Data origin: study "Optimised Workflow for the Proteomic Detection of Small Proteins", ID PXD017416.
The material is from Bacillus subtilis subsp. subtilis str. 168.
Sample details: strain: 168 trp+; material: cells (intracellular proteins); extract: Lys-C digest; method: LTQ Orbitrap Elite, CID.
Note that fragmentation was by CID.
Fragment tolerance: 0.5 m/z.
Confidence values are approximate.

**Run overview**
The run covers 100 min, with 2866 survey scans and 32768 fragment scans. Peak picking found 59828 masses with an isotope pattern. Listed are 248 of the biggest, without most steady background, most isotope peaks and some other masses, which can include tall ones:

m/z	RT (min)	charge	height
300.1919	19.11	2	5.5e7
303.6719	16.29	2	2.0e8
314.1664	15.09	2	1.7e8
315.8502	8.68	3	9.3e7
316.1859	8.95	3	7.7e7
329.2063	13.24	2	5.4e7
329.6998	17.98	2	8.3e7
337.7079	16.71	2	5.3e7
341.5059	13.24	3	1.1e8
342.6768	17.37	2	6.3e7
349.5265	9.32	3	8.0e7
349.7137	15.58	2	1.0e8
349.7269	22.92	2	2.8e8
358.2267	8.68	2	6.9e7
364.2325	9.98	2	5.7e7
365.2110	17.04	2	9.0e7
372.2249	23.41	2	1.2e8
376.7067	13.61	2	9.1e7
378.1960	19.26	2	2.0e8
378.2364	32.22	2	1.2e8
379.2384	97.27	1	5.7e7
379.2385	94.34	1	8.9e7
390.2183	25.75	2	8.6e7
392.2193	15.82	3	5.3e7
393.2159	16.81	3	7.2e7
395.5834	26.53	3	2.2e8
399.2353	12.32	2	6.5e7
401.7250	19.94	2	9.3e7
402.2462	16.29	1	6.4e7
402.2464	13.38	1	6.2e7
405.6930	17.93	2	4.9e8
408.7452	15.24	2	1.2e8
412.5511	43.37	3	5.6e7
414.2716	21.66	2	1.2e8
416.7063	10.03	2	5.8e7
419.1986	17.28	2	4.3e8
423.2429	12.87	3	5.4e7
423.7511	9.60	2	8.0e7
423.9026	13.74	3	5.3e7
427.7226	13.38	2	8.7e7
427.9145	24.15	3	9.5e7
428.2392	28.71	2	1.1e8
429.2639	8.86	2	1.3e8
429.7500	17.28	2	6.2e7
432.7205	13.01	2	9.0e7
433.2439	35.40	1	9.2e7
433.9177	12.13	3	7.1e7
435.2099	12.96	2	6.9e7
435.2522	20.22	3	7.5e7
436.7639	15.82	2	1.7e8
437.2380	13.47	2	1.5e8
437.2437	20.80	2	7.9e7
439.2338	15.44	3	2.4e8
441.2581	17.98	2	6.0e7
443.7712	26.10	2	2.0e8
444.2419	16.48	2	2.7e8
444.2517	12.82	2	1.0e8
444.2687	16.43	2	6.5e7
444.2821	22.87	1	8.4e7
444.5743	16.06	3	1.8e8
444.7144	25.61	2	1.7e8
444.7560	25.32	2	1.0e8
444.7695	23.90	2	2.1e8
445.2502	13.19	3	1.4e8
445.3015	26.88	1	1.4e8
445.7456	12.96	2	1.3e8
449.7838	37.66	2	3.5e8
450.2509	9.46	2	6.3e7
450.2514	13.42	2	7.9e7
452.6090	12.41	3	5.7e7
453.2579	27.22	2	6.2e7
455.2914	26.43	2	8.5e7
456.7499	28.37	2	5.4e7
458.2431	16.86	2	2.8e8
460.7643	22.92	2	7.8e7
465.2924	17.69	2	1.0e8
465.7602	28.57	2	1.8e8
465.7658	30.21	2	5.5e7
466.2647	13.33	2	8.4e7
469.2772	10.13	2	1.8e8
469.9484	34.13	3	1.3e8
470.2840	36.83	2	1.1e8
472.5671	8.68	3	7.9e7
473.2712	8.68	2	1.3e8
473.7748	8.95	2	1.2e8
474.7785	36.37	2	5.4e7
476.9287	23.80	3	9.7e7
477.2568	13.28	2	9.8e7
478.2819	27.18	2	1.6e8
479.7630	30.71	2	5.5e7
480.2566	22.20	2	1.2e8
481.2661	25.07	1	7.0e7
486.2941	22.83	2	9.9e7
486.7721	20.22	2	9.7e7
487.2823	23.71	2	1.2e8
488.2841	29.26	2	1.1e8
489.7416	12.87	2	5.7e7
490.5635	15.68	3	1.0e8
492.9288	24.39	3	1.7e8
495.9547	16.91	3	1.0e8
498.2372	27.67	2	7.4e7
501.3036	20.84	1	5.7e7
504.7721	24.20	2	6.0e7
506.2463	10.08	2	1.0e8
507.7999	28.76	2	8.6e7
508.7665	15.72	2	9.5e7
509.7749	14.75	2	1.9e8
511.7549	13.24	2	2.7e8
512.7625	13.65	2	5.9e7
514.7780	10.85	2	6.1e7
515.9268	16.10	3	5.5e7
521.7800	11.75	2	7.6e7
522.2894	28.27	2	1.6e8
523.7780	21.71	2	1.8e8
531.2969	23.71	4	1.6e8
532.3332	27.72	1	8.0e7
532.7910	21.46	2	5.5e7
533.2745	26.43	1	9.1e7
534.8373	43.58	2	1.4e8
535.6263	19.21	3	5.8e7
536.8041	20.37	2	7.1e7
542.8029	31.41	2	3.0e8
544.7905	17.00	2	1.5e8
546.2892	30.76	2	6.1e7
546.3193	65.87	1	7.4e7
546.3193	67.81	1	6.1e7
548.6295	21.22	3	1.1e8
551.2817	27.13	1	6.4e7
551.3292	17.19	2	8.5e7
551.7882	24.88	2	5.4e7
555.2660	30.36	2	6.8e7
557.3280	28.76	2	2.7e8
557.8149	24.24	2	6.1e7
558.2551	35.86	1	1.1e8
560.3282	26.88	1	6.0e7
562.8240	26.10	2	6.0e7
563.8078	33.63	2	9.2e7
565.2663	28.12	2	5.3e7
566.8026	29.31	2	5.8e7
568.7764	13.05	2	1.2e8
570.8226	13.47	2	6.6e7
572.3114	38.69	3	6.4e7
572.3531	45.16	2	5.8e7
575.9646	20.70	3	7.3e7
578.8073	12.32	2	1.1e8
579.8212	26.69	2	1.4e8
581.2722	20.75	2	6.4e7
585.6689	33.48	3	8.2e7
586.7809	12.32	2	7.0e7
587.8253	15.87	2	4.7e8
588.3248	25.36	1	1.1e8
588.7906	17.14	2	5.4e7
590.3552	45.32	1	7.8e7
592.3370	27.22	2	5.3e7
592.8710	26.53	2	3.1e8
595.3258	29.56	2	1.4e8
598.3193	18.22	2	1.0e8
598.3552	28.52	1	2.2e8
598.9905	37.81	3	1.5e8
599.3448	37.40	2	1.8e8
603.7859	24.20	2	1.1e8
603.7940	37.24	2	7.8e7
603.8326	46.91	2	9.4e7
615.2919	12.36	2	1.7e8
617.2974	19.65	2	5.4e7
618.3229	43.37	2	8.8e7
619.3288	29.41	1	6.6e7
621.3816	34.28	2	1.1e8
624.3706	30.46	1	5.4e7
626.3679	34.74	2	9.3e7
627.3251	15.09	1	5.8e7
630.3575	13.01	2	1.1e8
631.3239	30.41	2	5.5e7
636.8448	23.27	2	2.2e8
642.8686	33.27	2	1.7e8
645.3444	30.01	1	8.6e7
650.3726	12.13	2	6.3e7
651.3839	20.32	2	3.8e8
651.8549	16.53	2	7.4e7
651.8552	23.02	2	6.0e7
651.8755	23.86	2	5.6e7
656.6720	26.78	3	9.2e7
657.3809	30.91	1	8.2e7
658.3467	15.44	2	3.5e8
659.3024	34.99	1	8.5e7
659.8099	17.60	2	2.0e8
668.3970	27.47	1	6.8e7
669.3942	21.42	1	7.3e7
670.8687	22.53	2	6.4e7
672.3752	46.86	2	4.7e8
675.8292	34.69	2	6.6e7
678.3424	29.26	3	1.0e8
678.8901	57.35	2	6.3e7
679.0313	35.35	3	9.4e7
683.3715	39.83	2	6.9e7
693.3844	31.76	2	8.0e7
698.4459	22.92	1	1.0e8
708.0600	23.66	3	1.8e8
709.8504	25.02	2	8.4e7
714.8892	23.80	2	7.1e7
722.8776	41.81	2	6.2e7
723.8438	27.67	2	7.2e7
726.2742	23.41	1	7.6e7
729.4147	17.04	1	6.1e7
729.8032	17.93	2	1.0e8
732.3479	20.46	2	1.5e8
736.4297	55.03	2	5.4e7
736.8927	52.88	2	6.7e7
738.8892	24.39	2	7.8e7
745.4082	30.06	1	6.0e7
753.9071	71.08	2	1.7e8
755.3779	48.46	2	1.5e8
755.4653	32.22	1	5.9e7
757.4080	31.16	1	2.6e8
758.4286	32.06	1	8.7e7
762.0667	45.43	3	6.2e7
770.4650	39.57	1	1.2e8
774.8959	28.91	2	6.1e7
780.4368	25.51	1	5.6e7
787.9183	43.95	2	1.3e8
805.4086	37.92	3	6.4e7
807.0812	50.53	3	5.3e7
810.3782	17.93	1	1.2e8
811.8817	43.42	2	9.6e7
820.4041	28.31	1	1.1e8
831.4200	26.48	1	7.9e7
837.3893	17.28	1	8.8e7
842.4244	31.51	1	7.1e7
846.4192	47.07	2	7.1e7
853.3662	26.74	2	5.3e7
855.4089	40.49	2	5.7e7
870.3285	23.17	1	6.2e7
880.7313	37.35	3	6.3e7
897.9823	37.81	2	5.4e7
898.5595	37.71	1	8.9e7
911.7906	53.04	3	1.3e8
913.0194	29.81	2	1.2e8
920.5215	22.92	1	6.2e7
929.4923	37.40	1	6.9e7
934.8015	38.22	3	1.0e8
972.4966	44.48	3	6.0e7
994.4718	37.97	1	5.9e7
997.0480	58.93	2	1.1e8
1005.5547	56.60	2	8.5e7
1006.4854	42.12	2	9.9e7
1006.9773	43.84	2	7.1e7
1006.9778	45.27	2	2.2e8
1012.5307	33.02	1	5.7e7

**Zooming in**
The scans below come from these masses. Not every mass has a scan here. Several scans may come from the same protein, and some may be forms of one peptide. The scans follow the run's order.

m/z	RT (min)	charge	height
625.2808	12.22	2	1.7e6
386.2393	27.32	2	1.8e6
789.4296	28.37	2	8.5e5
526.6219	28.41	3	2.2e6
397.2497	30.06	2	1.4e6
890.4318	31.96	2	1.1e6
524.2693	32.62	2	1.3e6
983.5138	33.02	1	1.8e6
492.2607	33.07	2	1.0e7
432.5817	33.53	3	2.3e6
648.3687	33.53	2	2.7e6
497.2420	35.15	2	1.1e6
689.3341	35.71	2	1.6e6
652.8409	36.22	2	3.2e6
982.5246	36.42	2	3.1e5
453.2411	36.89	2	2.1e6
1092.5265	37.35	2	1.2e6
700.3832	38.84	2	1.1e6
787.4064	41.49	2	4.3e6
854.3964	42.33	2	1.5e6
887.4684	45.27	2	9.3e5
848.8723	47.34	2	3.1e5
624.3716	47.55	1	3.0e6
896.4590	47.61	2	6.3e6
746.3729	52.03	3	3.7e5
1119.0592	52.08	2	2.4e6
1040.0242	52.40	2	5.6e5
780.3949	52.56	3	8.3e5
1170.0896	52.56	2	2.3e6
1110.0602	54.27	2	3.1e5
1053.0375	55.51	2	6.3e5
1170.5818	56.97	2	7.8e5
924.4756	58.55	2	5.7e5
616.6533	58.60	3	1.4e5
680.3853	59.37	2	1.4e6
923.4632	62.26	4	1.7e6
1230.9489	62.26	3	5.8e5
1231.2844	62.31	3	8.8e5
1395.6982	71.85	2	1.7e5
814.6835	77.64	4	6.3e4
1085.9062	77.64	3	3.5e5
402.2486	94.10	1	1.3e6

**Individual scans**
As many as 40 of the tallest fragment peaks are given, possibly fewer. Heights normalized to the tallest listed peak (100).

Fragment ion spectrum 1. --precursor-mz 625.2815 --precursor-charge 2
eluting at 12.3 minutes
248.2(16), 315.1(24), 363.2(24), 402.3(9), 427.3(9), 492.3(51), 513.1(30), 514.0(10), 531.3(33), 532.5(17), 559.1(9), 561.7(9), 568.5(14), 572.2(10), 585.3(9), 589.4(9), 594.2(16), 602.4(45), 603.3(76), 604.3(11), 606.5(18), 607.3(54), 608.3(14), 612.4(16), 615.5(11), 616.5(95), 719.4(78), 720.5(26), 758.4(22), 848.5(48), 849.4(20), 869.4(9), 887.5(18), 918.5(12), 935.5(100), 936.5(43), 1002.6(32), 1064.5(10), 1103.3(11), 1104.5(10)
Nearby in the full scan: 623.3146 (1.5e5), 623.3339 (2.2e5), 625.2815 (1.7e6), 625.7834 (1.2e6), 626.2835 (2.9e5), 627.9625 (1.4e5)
Best hit: GGAESEVQEDTK (99%)
From: Phenylalanine--tRNA ligase beta subunit (pheT, P17922)
Assigned peaks:
248.2 y2
363.2 y3
492.3 y4
719.4 y6
848.5 y7
935.5 y8
1064.5 y9
568.5 y10++
315.1 b4
402.3 b5
531.3 b6
758.4 b8
887.5 b9
1002.6 b10
603.3 y5-NH3
918.5 y8-NH3
612.4 b7-H2O
869.4 b9-H2O
602.4 y5-H2O or a7
616.5 precursor-H2O++
604.3 y5-NH3 isotope
720.5 y6 isotope
849.4 y7 isotope
936.5 y8 isotope

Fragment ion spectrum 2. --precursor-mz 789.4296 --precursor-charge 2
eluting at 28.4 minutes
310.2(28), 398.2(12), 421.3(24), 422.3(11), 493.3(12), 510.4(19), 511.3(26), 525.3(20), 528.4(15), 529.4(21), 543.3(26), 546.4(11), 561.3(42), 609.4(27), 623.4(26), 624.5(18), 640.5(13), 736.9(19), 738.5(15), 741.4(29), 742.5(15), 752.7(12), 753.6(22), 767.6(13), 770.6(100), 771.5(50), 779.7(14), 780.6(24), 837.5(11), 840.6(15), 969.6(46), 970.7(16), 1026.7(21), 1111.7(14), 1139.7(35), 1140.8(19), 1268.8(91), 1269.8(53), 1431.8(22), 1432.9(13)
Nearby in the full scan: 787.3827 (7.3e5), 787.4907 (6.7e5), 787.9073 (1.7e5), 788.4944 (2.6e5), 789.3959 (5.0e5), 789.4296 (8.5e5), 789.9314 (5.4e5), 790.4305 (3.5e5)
Best hit: ITRAGIEVEGIEYK (99%)
From: Phenylalanine--tRNA ligase beta subunit (pheT, P17922)
Assigned peaks:
310.2 y2
609.4 y5
738.5 y6
837.5 y7
741.4 b7
840.6 b8
969.6 b9
1026.7 b10
1139.7 b11
1268.8 b12
1431.8 b13
421.3 y3-H2O
1111.7 a11
780.6 precursor-H2O++
742.5 b7 isotope
970.7 b9 isotope
1140.8 b11 isotope
1269.8 b12 isotope
1432.9 b13 isotope

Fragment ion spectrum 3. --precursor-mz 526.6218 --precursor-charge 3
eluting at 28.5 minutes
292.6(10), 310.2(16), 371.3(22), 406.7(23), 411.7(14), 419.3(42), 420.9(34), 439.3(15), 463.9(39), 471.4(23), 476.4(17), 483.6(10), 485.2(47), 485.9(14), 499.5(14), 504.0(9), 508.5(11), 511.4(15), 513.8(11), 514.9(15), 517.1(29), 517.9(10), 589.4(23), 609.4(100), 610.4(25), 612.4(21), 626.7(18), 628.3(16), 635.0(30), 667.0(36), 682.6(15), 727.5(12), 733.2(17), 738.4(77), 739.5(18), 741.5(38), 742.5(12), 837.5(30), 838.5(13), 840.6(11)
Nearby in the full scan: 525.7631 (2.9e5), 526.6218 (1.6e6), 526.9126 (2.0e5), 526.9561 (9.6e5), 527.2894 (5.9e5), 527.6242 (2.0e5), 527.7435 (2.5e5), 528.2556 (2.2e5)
The same neutral mass as scan 2, at another charge and at about the same time. Recurring here: scan 2's b7, b8, y2, y5, y6 and y7.
Best hit: ITRAGIEVEGIEYK (99%)
From: Phenylalanine--tRNA ligase beta subunit (pheT, P17922)
Assigned peaks:
310.2 y2
439.3 y3
609.4 y5
738.4 y6
837.5 y7
419.3 y7++
682.6 y12++
733.2 y13++
612.4 b6
741.5 b7
840.6 b8
420.9 b8++
485.2 b9++
513.8 b10++
635.0 b12++
476.4 b9-H2O++
471.4 a5
371.3 b3 or b7++
610.4 y5 isotope
739.5 y6 isotope
742.5 b7 isotope
838.5 y7 isotope

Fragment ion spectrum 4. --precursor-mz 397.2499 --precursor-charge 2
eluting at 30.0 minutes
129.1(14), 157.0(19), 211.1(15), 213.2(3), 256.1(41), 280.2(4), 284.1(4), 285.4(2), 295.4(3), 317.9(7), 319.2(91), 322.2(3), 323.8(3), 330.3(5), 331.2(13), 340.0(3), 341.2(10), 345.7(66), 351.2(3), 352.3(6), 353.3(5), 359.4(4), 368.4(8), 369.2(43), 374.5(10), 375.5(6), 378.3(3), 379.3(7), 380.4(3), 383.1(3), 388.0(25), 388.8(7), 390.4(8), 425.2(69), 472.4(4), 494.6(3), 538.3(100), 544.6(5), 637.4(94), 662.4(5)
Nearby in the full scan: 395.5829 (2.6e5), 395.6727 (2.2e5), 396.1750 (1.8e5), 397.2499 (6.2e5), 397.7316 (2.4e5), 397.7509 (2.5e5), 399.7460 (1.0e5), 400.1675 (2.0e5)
Best hit: GVVIGHVL (99%)
From: Phenylalanine--tRNA ligase beta subunit (pheT, P17922)
Assigned peaks:
425.2 y4
538.3 y5
637.4 y6
319.2 y6++
157.0 b2
256.1 b3
369.2 b4
662.4 b7
129.1 a2
341.2 a4
388.0 precursor-H2O++

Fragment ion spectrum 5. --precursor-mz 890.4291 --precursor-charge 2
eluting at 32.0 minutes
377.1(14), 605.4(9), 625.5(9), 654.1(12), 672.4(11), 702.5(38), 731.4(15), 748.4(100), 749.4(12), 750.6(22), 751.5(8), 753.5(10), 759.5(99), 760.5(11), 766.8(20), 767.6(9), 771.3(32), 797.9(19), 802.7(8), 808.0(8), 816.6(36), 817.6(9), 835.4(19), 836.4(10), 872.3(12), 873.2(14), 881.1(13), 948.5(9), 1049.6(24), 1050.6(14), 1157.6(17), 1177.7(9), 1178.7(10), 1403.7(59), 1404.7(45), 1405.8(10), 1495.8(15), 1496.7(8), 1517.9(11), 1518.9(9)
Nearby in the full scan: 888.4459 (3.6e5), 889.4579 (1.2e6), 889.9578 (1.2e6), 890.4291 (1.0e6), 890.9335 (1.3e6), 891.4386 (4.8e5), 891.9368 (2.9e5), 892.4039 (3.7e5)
Best hit: YVNPEQTLTEEEVTK (90%)
From: Phenylalanine--tRNA ligase beta subunit (pheT, P17922)
Assigned peaks:
605.4 y5
835.4 y7
948.5 y8
1049.6 y9
1177.7 y10
654.1 y11++
1403.7 y12
702.5 y12++
1517.9 y13
759.5 y13++
377.1 b3
731.4 b6
750.6 y13-H2O++
1157.6 b10-H2O
836.4 y7 isotope
1050.6 y9 isotope
1404.7 y12 isotope
1518.9 y13 isotope

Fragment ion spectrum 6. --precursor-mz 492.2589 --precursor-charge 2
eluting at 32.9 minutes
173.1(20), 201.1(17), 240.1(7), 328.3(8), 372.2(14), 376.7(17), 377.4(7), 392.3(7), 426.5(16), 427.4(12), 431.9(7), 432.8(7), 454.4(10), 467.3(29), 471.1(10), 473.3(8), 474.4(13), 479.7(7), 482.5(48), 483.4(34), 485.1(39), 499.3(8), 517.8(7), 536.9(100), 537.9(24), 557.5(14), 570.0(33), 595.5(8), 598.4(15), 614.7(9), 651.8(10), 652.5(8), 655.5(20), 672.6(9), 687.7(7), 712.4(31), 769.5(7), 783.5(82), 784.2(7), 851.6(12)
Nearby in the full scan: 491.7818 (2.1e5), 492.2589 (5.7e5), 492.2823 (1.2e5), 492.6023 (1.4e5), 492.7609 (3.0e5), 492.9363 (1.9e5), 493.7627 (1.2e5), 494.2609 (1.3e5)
Best hit: SLANIIDHT (99%)
From: Deoxyribose-phosphate aldolase (deoC, P39121)
Assigned peaks:
372.2 y3
598.4 y5
712.4 y6
783.5 y7
392.3 y7++
201.1 b2
499.3 b5
467.3 y4-H2O
595.5 b6-NH3
173.1 a2

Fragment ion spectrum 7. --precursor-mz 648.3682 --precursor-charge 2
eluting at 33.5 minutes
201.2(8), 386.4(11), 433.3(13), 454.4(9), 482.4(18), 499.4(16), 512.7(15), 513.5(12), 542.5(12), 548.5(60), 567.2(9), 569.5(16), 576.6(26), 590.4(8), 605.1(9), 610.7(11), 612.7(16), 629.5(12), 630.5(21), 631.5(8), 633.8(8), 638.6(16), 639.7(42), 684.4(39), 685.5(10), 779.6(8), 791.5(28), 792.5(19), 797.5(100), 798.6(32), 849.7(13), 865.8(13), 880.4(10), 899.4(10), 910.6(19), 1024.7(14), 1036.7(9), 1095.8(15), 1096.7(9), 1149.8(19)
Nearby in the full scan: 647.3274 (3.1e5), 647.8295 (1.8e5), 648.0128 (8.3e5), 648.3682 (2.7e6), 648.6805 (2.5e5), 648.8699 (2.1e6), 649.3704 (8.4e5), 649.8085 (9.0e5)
Against scan 6, this peptide measures about 312.22 Da heavier. Shared peaks include scan 6's b2 and b5. Shifted by that mass, divided by the ion's charge: that scan's y3 to 684.4 (y6 here), y5 to 910.6 (y8 here), y6 to 1024.7 (y9 here), y7 to 1095.8 (y10 here), y7++ to 548.5 (y10++ here).
Best hit: SLANIIDHTALK (99%)
From: Deoxyribose-phosphate aldolase (deoC, P39121)
Assigned peaks:
569.5 y5
684.4 y6
797.5 y7
910.6 y8
1024.7 y9
1095.8 y10
548.5 y10++
605.1 y11++
201.2 b2
386.4 b4
499.4 b5
1036.7 b10
1149.8 b11
482.4 b5-NH3
639.7 precursor-H2O++
685.5 y6 isotope
798.6 y7 isotope
1096.7 y10 isotope

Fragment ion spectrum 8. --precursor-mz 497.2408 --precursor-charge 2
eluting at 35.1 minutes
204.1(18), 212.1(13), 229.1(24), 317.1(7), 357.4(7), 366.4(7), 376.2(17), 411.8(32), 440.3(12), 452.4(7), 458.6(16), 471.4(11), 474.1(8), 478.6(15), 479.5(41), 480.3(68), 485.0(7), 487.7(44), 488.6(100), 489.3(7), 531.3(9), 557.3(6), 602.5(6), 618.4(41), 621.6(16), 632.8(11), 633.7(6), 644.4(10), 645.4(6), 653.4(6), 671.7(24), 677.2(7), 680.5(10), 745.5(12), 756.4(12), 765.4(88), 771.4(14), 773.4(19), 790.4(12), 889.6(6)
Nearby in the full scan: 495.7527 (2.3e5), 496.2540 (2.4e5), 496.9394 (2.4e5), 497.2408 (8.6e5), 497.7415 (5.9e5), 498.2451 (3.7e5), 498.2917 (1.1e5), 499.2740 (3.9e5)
Best hit: NNFDWIGK (99%)
From: Tyrosine--tRNA ligase 1 (tyrS1, P22326)
Assigned peaks:
204.1 y2
317.1 y3
618.4 y5
765.4 y6
440.3 y7++
229.1 b2
376.2 b3
677.2 b5
790.4 b6
212.1 b2-NH3
474.1 b4-NH3
773.4 b6-NH3
488.6 precursor-H2O++

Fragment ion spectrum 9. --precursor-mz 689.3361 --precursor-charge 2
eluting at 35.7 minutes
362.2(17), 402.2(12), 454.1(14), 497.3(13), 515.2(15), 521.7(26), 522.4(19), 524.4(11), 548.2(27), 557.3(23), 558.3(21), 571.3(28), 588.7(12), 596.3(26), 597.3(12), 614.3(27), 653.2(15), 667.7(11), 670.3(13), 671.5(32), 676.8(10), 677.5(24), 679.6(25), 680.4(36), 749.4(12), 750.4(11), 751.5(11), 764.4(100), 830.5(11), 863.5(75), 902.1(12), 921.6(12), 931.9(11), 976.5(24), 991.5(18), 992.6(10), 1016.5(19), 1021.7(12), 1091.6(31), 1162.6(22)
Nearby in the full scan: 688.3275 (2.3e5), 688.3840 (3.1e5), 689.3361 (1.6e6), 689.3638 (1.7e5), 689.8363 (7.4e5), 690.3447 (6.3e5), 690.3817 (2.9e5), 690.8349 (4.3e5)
Best hit: NTADIVSEWSQK (99%)
From: Tyrosine--tRNA ligase 1 (tyrS1, P22326)
Assigned peaks:
362.2 y3
548.2 y4
677.5 y5
764.4 y6
863.5 y7
976.5 y8
1091.6 y9
1162.6 y10
402.2 b4
515.2 b5
614.3 b6
830.5 b8
1016.5 b9
497.3 b5-H2O
596.3 b6-H2O
680.4 precursor-H2O++

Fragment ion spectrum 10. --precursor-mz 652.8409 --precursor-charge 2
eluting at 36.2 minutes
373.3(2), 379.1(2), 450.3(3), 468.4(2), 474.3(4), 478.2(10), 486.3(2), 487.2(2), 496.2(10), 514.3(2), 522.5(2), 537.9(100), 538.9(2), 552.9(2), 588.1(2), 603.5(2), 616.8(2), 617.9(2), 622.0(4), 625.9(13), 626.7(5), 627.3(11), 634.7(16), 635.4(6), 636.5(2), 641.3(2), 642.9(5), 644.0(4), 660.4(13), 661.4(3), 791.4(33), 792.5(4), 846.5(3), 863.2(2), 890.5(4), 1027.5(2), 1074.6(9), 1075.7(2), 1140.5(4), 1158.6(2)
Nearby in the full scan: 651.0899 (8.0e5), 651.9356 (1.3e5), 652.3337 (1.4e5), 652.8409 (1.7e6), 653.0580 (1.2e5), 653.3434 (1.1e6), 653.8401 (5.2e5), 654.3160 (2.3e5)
Best hit: ETPSVMGETLIK (99%)
From: Succinate--CoA ligase [ADP-forming] subunit alpha (sucD, P80865)
Assigned peaks:
373.3 y3
474.3 y4
603.5 y5
660.4 y6
791.4 y7
890.5 y8
1074.6 y10
537.9 y10++
514.3 b5
496.2 b5-H2O
627.3 b6-H2O
1027.5 b10-H2O
1140.5 b11-H2O
486.3 a5
661.4 y6 isotope
792.5 y7 isotope
1075.7 y10 isotope

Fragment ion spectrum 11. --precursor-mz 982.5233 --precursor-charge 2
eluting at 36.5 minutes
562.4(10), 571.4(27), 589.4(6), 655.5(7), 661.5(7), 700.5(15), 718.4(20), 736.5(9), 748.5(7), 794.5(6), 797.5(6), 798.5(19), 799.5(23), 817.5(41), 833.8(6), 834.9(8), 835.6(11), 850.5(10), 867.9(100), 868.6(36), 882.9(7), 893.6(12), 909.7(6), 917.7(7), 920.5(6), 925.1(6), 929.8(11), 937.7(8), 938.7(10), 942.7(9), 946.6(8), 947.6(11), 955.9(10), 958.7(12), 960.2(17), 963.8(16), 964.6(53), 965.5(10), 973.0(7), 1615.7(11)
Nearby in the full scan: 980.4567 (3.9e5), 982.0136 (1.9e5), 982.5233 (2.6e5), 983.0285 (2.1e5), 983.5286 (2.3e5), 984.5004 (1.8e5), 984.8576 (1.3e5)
Best hit: IDGRAGGEFTPLSVSGASLK via the M+2 peak (80%)
From: 3-phosphoshikimate 1-carboxyvinyltransferase (aroA, P20691), if the peptide is right
Assigned peaks:
562.4 y6
661.5 y7
748.5 y8
958.7 y10
867.9 y18++
925.1 y19++
1615.7 b17

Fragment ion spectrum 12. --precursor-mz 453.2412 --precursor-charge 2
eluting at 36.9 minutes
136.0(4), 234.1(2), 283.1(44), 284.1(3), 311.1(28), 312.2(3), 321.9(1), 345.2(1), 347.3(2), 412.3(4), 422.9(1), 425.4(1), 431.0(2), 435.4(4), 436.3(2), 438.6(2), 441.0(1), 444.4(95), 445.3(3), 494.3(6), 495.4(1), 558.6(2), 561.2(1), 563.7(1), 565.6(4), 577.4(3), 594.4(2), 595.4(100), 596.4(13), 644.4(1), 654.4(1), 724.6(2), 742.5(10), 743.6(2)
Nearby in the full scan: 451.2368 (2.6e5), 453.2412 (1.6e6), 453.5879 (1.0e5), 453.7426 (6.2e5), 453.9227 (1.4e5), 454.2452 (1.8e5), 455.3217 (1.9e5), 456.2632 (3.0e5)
Best hit: YFTFLSK (99%)
From: Tyrosine--tRNA ligase 1 (tyrS1, P22326)
Assigned peaks:
234.1 y2
347.3 y3
494.3 y4
595.4 y5
742.5 y6
311.1 b2
412.3 b3
577.4 y5-H2O
283.1 a2
444.4 precursor-H2O++
495.4 y4 isotope
596.4 y5 isotope
743.6 y6 isotope

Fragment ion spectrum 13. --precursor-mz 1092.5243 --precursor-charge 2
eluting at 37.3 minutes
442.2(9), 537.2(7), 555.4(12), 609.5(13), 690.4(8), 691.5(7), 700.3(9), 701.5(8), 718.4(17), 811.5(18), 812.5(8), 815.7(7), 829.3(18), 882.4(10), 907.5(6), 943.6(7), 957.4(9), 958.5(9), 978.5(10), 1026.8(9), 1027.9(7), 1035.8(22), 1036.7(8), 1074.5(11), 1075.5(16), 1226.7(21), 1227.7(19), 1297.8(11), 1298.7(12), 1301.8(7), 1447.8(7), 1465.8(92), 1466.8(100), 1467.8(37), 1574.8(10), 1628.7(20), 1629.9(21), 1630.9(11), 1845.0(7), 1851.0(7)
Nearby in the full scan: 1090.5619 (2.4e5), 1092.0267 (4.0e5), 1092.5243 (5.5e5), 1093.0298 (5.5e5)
Best hit: LPQTDYPAASEQASDYISVK via the M+1 peak (90%)
From: Phenylalanine--tRNA ligase beta subunit (pheT, P17922)
Assigned peaks:
609.5 y5
811.5 y7
882.4 y8
1226.7 y11
1297.8 y12
1465.8 y14
1628.7 y15
1845.0 y17
1035.8 y19++
555.4 b5
718.4 b6
957.4 b9
1301.8 b12
1574.8 b15
1851.0 b17
1447.8 y14-H2O
537.2 b5-H2O
700.3 b6-H2O
690.4 a6
1026.8 y19-H2O++ or b10-H2O
812.5 y7 isotope
1227.7 y11 isotope
1466.8 y14 isotope
1629.9 y15 isotope

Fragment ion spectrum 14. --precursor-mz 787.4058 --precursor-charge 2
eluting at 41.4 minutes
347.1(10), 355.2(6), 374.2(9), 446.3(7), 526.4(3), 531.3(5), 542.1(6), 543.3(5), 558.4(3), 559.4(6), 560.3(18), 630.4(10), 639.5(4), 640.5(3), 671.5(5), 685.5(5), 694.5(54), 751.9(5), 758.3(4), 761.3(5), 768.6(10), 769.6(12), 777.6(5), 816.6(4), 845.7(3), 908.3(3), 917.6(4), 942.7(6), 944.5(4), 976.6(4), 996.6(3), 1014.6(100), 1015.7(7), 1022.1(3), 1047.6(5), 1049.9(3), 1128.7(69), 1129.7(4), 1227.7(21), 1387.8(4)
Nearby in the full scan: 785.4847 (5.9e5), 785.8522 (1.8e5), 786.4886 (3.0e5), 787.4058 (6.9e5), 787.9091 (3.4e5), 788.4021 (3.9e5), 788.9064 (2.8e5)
Best hit: SVC(+57.02)VNPTWVELAAK (99%)
From: Deoxyribose-phosphate aldolase (deoC, P39121)
Assigned peaks:
531.3 y5
630.4 y6
816.6 y7
917.6 y8
1014.6 y9
1128.7 y10
1227.7 y11
1387.8 y12
694.5 y12++
347.1 b3
446.3 b4
560.3 b5
758.3 b7
944.5 b8
996.6 y9-H2O
1015.7 y9 isotope
1129.7 y10 isotope

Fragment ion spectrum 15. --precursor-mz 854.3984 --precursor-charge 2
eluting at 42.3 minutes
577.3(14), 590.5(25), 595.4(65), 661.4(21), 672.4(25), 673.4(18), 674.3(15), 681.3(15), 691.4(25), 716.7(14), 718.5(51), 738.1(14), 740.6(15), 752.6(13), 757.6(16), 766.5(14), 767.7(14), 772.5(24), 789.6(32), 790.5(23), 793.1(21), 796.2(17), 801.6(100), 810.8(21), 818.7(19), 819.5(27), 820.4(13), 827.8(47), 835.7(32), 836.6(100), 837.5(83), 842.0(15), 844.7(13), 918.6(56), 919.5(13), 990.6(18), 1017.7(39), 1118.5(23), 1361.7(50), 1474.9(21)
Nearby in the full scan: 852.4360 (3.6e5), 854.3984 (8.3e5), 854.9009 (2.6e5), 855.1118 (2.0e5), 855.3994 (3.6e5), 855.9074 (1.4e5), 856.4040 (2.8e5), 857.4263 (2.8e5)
Best hit: EDVDTMVEAGASRIGAS (99%)
From: Deoxyribose-phosphate aldolase (deoC, P39121)
Assigned peaks:
590.5 y6
661.4 y7
718.5 y8
789.6 y9
918.6 y10
1017.7 y11
691.4 b6
990.6 b9
1118.5 b11
1361.7 b13
1474.9 b14
738.1 b14++
766.5 b15++
772.5 b7-H2O

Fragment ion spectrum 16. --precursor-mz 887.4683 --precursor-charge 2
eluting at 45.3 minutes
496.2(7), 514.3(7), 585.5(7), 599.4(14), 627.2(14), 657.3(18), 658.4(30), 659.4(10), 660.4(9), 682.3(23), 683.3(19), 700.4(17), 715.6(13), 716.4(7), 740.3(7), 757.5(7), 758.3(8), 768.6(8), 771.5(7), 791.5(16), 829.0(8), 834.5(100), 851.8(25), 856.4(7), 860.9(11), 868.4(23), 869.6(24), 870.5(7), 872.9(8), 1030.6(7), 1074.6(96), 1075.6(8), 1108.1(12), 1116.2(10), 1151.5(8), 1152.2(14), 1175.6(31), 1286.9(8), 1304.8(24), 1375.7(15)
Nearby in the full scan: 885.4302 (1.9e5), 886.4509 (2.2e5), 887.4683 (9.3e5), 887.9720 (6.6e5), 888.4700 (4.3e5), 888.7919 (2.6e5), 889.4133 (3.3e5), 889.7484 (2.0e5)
Against scan 10, the neutral mass is about 469.25 Da heavier. Shared peaks include that scan's y6, y7 and y10.
Best hit: GIEVAETPSVMGETLIK (90%)
From: Succinate--CoA ligase [ADP-forming] subunit alpha (sucD, P80865)
Assigned peaks:
660.4 y6
791.5 y7
1074.6 y10
1175.6 y11
1304.8 y12
1375.7 y13
599.4 b6
700.4 b7
585.5 y5-H2O
682.3 b7-H2O
856.4 a9
1075.6 y10 isotope

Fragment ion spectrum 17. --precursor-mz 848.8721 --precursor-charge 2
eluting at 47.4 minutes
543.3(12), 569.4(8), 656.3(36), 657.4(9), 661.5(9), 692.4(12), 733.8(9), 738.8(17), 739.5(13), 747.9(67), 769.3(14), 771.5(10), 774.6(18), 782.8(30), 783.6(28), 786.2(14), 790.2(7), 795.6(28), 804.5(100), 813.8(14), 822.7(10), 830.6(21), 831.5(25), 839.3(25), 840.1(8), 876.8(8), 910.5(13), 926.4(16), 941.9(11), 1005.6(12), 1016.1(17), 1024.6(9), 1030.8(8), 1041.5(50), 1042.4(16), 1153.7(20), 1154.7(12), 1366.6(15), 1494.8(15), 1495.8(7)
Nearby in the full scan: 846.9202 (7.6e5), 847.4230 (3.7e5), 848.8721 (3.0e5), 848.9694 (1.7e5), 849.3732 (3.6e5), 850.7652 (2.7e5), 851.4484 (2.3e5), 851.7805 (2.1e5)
Best hit: KSDDDMFSDPDLQLA (99%)
From: HTH-type transcriptional regulator Xre (xre, P23789)
Assigned peaks:
656.3 y6
771.5 y7
1005.6 y9
692.4 b6
839.3 b7
926.4 b8
1041.5 b9
1494.8 b13
747.9 b13++
804.5 b14++
543.3 b5-H2O
1366.6 y12 or b12
657.4 y6 isotope
1042.4 b9 isotope
1495.8 b13 isotope

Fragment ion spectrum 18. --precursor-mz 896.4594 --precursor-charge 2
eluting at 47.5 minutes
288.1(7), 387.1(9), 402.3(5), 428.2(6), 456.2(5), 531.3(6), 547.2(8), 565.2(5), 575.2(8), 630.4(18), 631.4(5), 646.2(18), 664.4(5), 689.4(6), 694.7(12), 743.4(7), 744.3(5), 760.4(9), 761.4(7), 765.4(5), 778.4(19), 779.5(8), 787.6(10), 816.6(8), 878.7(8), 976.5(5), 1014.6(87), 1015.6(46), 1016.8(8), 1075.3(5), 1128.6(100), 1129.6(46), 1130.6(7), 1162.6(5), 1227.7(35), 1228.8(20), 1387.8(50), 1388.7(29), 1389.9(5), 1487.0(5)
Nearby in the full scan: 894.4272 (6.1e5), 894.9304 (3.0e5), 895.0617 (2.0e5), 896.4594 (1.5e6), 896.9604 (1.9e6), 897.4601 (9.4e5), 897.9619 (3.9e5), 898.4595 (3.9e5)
Compared with scan 14, this peptide measures about 218.11 Da heavier. Recurring here: scan 14's y5, y6, y7, y9, y10, y11, y12 and y12++. Moved by the same mass: that scan's b4 to 664.4 (b6 here), b5 to 778.4 (b7 here), b7 to 976.5 (b9 here), b8 to 1162.6 (b10 here).
Best hit: FASVC(+57.02)VNPTWVELAAK (99%)
From: Deoxyribose-phosphate aldolase (deoC, P39121)
Assigned peaks:
402.3 y4
531.3 y5
630.4 y6
816.6 y7
1014.6 y9
1128.6 y10
1227.7 y11
1387.8 y12
694.7 y12++
787.6 y14++
664.4 b6
778.4 b7
976.5 b9
1162.6 b10
288.1 b3-H2O
387.1 b4-H2O
547.2 b5-H2O
646.2 b6-H2O
760.4 b7-H2O
631.4 y6 isotope
779.5 b7 isotope
1015.6 y9 isotope
1129.6 y10 isotope
1228.8 y11 isotope
1388.7 y12 isotope

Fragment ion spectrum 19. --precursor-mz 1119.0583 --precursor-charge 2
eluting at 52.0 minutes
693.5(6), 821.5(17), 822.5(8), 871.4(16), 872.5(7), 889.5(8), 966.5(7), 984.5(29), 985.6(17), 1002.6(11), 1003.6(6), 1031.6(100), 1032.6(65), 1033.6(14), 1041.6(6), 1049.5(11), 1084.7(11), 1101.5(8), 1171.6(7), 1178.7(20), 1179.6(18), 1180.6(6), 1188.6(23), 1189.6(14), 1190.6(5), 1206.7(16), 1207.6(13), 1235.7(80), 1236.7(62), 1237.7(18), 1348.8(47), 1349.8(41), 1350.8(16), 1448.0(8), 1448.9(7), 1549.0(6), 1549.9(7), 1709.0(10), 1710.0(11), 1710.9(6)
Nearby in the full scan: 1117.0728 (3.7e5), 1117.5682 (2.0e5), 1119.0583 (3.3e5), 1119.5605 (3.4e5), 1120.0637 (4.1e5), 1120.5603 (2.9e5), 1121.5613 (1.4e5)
Best hit: GTGVDVC(+57.02)TVIGFPLGANTTETK (90%)
From: Deoxyribose-phosphate aldolase (deoC, P39121)
Assigned peaks:
693.5 y6
821.5 y8
1031.6 y10
1178.7 y11
1235.7 y12
1348.8 y13
1448.0 y14
1549.0 y15
1709.0 y16
889.5 b9
1002.6 b10
1206.7 b12
871.4 b9-H2O
984.5 b10-H2O
1041.6 b11-H2O
1188.6 b12-H2O
822.5 y8 isotope
985.6 b10-H2O isotope
1003.6 b10 isotope
1032.6 y10 isotope
1179.6 y11 isotope
1189.6 b12-H2O isotope
1207.6 b12 isotope
1236.7 y12 isotope
1349.8 y13 isotope
1448.9 y14 isotope
1549.9 y15 isotope
1710.0 y16 isotope

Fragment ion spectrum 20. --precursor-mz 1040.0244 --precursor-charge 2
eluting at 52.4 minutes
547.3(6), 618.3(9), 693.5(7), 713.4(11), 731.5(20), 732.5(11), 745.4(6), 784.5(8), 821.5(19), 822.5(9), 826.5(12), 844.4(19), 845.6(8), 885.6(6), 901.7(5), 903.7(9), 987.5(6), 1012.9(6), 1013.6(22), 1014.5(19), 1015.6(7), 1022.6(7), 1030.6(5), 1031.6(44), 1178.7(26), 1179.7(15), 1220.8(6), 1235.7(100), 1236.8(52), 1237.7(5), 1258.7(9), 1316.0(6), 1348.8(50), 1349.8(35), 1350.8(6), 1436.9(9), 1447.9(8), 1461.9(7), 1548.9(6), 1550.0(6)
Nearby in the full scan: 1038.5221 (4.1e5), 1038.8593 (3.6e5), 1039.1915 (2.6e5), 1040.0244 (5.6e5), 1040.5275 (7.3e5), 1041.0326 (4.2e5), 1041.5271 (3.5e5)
Relative to scan 19, the neutral mass is about 158.07 Da lighter. Shared peaks include scan 19's y6, y8, y10, y11, y12, y13, y14 and y15. Shifted by that mass: that scan's b9 to 731.5 (b7 here), b10 to 844.4 (b8 here).
Best hit: GVDVC(+57.02)TVIGFPLGANTTETK (90%)
From: Deoxyribose-phosphate aldolase (deoC, P39121)
Assigned peaks:
693.5 y6
821.5 y8
1031.6 y10
1178.7 y11
1235.7 y12
618.3 y12++
1348.8 y13
1447.9 y14
1548.9 y15
731.5 b7
844.4 b8
901.7 b9
1258.7 b12
1013.6 y10-H2O
713.4 b7-H2O
826.5 b8-H2O
1030.6 b10-H2O
732.5 b7 isotope
822.5 y8 isotope
1179.7 y11 isotope
1236.8 y12 isotope
1349.8 y13 isotope
1550.0 y15 isotope

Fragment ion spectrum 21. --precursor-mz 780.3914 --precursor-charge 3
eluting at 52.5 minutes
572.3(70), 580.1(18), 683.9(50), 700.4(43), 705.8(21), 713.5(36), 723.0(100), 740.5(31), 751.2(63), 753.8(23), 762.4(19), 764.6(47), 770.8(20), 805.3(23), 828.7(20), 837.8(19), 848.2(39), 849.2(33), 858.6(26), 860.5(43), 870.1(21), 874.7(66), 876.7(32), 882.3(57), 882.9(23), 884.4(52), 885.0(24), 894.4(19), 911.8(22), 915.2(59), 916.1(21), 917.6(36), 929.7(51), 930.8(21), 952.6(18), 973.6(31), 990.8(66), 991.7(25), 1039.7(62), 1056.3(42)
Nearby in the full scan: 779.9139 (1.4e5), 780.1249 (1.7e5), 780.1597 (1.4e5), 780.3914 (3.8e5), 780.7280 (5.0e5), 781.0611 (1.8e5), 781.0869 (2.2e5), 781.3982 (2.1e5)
Best hit: C(+57.02)LVDIGAEAPVQIIC(+57.02)GAPNVDK (90%)
From: Phenylalanine--tRNA ligase beta subunit (pheT, P17922)
Assigned peaks:
572.3 y5
700.4 y7
860.5 y8
973.6 y9
705.8 y13++
870.1 y17++
858.6 b8
929.7 b9
683.9 b13++
740.5 b14++
884.4 b17++
1039.7 b20++
930.8 b9 isotope

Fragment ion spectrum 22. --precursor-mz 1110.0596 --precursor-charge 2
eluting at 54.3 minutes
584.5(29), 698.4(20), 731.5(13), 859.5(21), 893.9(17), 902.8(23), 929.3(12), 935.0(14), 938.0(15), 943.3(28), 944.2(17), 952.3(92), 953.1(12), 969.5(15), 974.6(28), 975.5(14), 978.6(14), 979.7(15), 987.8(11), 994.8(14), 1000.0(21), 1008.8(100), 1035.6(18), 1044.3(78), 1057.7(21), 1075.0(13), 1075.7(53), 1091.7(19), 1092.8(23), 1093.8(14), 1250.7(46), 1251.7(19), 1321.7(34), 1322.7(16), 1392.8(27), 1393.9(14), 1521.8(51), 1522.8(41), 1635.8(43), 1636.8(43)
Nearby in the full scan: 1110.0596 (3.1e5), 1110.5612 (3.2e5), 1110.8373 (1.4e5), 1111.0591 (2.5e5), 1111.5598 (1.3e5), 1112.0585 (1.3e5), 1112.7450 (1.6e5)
Best hit: NQLSRFLDFEAAENPAVIAN (99%)
From: Tyrosine--tRNA ligase 1 (tyrS1, P22326)
Assigned peaks:
584.5 y6
698.4 y7
969.5 y10
859.5 b7
974.6 b8
1250.7 b10
1321.7 b11
1392.8 b12
1521.8 b13
1635.8 b14
952.3 b17++
1008.8 b18++
1044.3 b19++ or y19-H2O++
975.5 b8 isotope
1251.7 b10 isotope
1322.7 b11 isotope
1393.9 b12 isotope
1522.8 b13 isotope
1636.8 b14 isotope

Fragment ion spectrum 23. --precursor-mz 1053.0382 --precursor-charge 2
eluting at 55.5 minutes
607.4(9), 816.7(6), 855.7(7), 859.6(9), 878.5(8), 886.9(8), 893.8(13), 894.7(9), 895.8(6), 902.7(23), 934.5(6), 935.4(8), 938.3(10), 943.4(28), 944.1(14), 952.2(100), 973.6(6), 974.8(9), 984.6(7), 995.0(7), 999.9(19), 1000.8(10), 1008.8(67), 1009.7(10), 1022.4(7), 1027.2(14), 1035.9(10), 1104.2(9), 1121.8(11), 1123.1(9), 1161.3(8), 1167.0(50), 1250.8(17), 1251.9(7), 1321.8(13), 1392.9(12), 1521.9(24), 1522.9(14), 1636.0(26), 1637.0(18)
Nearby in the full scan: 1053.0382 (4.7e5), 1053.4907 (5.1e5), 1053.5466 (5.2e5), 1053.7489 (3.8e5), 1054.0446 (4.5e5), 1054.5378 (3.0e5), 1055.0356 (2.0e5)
Relative to scan 22, the neutral mass is about 114.04 Da lighter. Shared peaks include that scan's b8, b10, b11, b12, b13, b14, b17++ and b18++. Shifted by that mass: scan 22's y10 to 855.7 (y9 here).
Best hit: NQLSRFLDFEAAENPAVIA (99%)
From: Tyrosine--tRNA ligase 1 (tyrS1, P22326)
Assigned peaks:
855.7 y9
984.6 y10
859.6 b7
974.8 b8
1121.8 b9
1250.8 b10
1321.8 b11
1392.9 b12
1521.9 b13
1636.0 b14
902.7 b16++
952.2 b17++
1008.8 b18++
1251.9 b10 isotope
1522.9 b13 isotope
1637.0 b14 isotope

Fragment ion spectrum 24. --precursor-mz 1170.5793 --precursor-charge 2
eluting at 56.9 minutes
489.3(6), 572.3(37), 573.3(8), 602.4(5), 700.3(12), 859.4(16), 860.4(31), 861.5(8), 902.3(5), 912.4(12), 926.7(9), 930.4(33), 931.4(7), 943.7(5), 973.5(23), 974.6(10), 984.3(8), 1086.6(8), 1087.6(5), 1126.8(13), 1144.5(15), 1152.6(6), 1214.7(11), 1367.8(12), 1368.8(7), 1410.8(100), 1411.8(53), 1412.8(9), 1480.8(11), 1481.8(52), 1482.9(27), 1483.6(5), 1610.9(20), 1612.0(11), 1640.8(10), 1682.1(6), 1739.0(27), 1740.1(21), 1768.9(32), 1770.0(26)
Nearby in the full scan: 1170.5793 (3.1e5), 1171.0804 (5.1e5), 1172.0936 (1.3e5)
Best hit: unidentified

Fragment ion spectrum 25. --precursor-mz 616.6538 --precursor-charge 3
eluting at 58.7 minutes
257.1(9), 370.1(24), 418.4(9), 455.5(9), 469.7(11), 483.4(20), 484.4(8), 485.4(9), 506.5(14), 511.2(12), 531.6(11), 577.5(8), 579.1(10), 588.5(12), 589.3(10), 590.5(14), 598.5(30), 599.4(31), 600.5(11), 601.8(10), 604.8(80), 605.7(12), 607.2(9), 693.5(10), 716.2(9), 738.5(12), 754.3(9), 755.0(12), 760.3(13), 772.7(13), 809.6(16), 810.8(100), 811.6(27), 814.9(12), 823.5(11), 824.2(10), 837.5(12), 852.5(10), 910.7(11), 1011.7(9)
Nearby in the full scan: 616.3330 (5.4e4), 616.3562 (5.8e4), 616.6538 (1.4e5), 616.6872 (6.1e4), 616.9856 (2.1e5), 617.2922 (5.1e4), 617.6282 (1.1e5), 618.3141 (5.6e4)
Best hit: LADYFQVTTDYLLTGK (90%)
From: HTH-type transcriptional regulator Xre (xre, P23789)
Assigned peaks:
418.4 y4
531.6 y5
809.6 y7
910.7 y8
1011.7 y9
506.5 y9++
693.5 y12++
738.5 b6
837.5 b7
716.2 b12++
772.7 b13++

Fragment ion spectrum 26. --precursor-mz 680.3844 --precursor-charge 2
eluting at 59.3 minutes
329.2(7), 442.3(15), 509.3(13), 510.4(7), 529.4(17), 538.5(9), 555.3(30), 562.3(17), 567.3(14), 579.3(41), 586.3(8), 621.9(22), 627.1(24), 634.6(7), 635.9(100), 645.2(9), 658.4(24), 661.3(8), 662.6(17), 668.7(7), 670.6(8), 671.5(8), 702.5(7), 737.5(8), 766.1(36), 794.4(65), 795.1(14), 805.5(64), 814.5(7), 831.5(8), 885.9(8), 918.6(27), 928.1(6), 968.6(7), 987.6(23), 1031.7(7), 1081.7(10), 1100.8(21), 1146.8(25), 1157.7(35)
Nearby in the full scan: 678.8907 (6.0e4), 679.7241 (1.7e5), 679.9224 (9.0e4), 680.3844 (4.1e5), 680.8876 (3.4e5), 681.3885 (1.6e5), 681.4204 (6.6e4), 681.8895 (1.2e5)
Best hit: NVDLIFERLGLA (99%)
From: Adenylosuccinate lyase (purB, P12047)
Assigned peaks:
529.4 y5
658.4 y6
805.5 y7
918.6 y8
1031.7 y9
1146.8 y10
329.2 b3
442.3 b4
555.3 b5
702.5 b6
831.5 b7
987.6 b8
1100.8 b9
1157.7 b10
579.3 b10++
635.9 b11++
814.5 b7-NH3
671.5 precursor-H2O++

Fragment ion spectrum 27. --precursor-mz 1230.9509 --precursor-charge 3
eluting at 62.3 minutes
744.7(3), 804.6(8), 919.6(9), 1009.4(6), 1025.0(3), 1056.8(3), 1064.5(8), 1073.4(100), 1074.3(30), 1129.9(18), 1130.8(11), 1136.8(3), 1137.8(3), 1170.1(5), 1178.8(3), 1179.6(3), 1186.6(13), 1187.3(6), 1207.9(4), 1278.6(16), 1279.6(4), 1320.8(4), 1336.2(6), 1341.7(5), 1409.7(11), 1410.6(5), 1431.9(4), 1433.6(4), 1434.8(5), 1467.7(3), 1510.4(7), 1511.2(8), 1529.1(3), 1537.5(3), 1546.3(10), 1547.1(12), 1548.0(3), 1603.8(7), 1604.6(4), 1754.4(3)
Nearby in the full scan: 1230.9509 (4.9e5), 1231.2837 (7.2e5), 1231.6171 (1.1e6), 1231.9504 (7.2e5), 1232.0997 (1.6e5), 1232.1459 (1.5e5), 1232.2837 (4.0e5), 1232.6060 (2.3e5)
Best hit: AISDVDASDFDALLIPGGFSPDLLRADDRPGEFAK (90%)
From: Putative cysteine protease YraA (yraA, O06006)
Assigned peaks:
804.6 y7
919.6 y8
744.7 y13++
1073.4 y20++
1129.9 y21++
1186.6 y22++
1278.6 y24++
1336.2 y25++
1409.7 y26++
1510.4 y28++
1546.3 y29++
1320.8 b13
1547.1 b15
1529.1 b15-H2O
1548.0 b15 isotope

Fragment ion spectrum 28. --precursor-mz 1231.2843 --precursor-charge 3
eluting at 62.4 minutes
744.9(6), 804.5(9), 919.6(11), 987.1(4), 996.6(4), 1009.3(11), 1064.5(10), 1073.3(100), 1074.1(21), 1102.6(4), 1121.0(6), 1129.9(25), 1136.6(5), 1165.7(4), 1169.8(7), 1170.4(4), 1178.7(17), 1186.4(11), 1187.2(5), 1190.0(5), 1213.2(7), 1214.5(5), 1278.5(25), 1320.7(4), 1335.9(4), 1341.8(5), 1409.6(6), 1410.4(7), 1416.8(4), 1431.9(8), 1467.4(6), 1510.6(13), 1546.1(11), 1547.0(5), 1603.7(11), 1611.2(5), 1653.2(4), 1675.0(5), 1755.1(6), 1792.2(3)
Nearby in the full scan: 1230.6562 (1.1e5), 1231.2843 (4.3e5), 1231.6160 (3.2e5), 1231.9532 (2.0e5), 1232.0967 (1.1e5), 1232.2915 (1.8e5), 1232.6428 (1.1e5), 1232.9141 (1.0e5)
Best hit: AISDVDASDFDALLIPGGFSPDLLR(+0.98)ADDRPGEFAK (20%) or AISDVDASDFDALLIPGGFSPDLLRADDRPGEFAK via the M+1 peak (10%)
Deamidation and a 13C precursor both add about 1 Da.
From: Putative cysteine protease YraA (yraA, O06006), if the peptide is right
Assigned peaks, taking the likeliest candidate:
804.5 y7
919.6 y8
1073.3 y20++
1129.9 y21++
1186.4 y22++
1278.5 y24++
1467.4 y27++
1510.6 y28++
1546.1 y29++
1136.6 b11
1320.7 b13
1603.7 y14 or y30++

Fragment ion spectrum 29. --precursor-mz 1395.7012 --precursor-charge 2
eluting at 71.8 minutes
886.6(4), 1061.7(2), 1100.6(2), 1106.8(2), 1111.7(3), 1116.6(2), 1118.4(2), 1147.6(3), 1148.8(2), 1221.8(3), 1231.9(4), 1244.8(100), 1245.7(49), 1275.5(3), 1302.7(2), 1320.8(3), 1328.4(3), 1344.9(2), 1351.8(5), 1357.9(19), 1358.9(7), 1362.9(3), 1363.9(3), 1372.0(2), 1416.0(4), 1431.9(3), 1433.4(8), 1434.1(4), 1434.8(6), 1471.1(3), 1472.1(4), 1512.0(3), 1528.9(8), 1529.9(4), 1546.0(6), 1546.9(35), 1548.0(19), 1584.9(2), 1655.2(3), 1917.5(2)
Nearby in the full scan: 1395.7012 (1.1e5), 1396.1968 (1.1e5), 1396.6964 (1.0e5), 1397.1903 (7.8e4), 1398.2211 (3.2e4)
Best hit: AISDVDASDFDALLIPGGFSPDLLRAD (90%)
From: Putative cysteine protease YraA (yraA, O06006)
Assigned peaks:
886.6 y8
1147.6 y11
1244.8 y12
1357.9 y13
1471.1 y14
1655.2 y16
1320.8 b13
1546.9 b15
1302.7 b13-H2O
1416.0 b14-H2O
1528.9 b15-H2O
1148.8 y11 isotope
1245.7 y12 isotope
1358.9 y13 isotope
1529.9 b15-H2O isotope
1548.0 b15 isotope

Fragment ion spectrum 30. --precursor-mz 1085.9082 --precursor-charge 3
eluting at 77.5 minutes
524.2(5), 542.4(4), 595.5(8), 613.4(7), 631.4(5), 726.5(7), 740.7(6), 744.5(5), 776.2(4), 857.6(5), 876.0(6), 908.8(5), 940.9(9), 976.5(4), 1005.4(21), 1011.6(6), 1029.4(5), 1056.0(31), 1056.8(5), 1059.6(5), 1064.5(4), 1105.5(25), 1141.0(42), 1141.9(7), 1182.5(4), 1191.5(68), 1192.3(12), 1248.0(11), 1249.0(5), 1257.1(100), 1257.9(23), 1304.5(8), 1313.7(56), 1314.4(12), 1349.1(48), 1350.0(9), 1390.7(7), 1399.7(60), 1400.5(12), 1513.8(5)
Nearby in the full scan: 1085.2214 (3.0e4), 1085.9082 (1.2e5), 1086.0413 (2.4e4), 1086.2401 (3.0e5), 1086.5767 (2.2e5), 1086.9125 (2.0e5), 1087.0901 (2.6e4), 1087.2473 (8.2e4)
Best hit: ETDITALMTAVTEEAEASLNRTPELLPVLK (99%)
From: Protein YloV (yloV, O34751)
Assigned peaks:
740.7 y13++
776.2 y14++
940.9 y17++
1005.4 y18++
1056.0 y19++
1105.5 y20++
1141.0 y21++
1191.5 y22++
1257.1 y23++
1313.7 y24++
1349.1 y25++
1399.7 y26++
631.4 b6
744.5 b7
976.5 b9
613.4 b6-H2O
726.5 b7-H2O
1029.4 b10-H2O
1248.0 y23-H2O++ or y23-NH3++

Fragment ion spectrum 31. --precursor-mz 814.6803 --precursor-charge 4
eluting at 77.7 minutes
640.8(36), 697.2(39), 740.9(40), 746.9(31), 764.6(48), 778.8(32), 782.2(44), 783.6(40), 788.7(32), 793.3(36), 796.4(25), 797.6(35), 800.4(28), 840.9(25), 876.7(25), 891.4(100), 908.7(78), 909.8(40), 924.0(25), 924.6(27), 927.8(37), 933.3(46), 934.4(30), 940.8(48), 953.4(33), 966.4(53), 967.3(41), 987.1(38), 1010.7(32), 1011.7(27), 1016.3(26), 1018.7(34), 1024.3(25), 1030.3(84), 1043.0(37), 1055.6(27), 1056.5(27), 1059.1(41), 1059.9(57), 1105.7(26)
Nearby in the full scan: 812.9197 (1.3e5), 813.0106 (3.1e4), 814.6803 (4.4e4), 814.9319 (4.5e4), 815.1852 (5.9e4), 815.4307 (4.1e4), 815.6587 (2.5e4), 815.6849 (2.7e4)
Best hit: ETDITALMTAVTEEAEASLNRTPELLPVLK (90%)
From: Protein YloV (yloV, O34751)
Assigned peaks:
908.7 y8
840.9 y15++
940.8 y17++
1055.6 y19++
909.8 y8 isotope

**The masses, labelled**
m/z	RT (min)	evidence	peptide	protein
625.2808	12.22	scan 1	GGAESEVQEDTK	pheT
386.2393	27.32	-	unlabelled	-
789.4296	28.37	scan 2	ITRAGIEVEGIEYK	pheT
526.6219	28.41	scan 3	ITRAGIEVEGIEYK	pheT
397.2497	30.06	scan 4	GVVIGHVL	pheT
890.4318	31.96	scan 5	YVNPEQTLTEEEVTK	pheT
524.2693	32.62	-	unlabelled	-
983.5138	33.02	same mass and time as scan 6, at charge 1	SLANIIDHT	deoC
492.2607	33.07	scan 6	SLANIIDHT	deoC
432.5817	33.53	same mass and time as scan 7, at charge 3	SLANIIDHTALK	deoC
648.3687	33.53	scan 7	SLANIIDHTALK	deoC
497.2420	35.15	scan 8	NNFDWIGK	tyrS1
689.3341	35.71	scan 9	NTADIVSEWSQK	tyrS1
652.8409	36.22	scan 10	ETPSVMGETLIK	sucD
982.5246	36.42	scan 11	IDGRAGGEFTPLSVSGASLK via the M+2 peak (uncertain)	aroA, if the peptide is right
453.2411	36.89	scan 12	YFTFLSK	tyrS1
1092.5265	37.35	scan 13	LPQTDYPAASEQASDYISVK via the M+1 peak	pheT
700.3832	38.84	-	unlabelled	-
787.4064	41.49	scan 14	SVC(+57.02)VNPTWVELAAK	deoC
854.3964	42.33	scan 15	EDVDTMVEAGASRIGAS	deoC
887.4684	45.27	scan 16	GIEVAETPSVMGETLIK	sucD
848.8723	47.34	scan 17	KSDDDMFSDPDLQLA	xre
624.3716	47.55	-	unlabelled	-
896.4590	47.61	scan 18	FASVC(+57.02)VNPTWVELAAK	deoC
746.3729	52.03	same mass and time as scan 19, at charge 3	GTGVDVC(+57.02)TVIGFPLGANTTETK	deoC
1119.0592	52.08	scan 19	GTGVDVC(+57.02)TVIGFPLGANTTETK	deoC
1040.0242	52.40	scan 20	GVDVC(+57.02)TVIGFPLGANTTETK	deoC
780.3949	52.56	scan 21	C(+57.02)LVDIGAEAPVQIIC(+57.02)GAPNVDK	pheT
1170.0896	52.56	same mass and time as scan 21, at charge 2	C(+57.02)LVDIGAEAPVQIIC(+57.02)GAPNVDK	pheT
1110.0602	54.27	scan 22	NQLSRFLDFEAAENPAVIAN	tyrS1
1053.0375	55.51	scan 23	NQLSRFLDFEAAENPAVIA	tyrS1
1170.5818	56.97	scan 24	unlabelled	-
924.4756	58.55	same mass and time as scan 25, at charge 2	LADYFQVTTDYLLTGK	xre
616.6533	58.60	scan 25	LADYFQVTTDYLLTGK	xre
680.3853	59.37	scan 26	NVDLIFERLGLA	purB
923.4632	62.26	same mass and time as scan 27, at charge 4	AISDVDASDFDALLIPGGFSPDLLRADDRPGEFAK	yraA
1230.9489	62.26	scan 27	AISDVDASDFDALLIPGGFSPDLLRADDRPGEFAK	yraA
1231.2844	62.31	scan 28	AISDVDASDFDALLIPGGFSPDLLR(+0.98)ADDRPGEFAK (only a guess)	yraA, if the peptide is right
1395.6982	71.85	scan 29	AISDVDASDFDALLIPGGFSPDLLRAD	yraA
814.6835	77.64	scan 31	ETDITALMTAVTEEAEASLNRTPELLPVLK	yloV
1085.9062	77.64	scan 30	ETDITALMTAVTEEAEASLNRTPELLPVLK	yloV
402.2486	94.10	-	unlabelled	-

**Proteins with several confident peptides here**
- Scans 1, 2, 3, 4, 5, 13 and 21: 6 peptides of Phenylalanine--tRNA ligase beta subunit (pheT, P17922). These scans cover residues 26-39, 45-52, 66-87, 196-215, 327-338 and 771-785 of its 804 residues.
- Scans 6, 7, 14, 15, 18, 19 and 20: 7 peptides of Deoxyribose-phosphate aldolase (deoC, P39121). These scans cover residues 2-13, 33-48, 52-73 and 190-206 of its 223 residues.
- Scans 8, 9, 12, 22 and 23: 5 peptides of Tyrosine--tRNA ligase 1 (tyrS1, P22326). These scans cover residues 90-101, 104-130 and 271-277 of its 422 residues.
- Scans 10 and 16: 2 peptides of Succinate--CoA ligase [ADP-forming] subunit alpha (sucD, P80865). These scans cover residues 270-286 of its 300 residues.
- Scans 17 and 25: 2 peptides of HTH-type transcriptional regulator Xre (xre, P23789). These scans cover residues 47-62 and 65-79 of its 113 residues.
- Scans 27 and 29: 2 peptides of Putative cysteine protease YraA (yraA, O06006). These scans cover residues 56-90 of its 169 residues. Scan 28 may belong here too.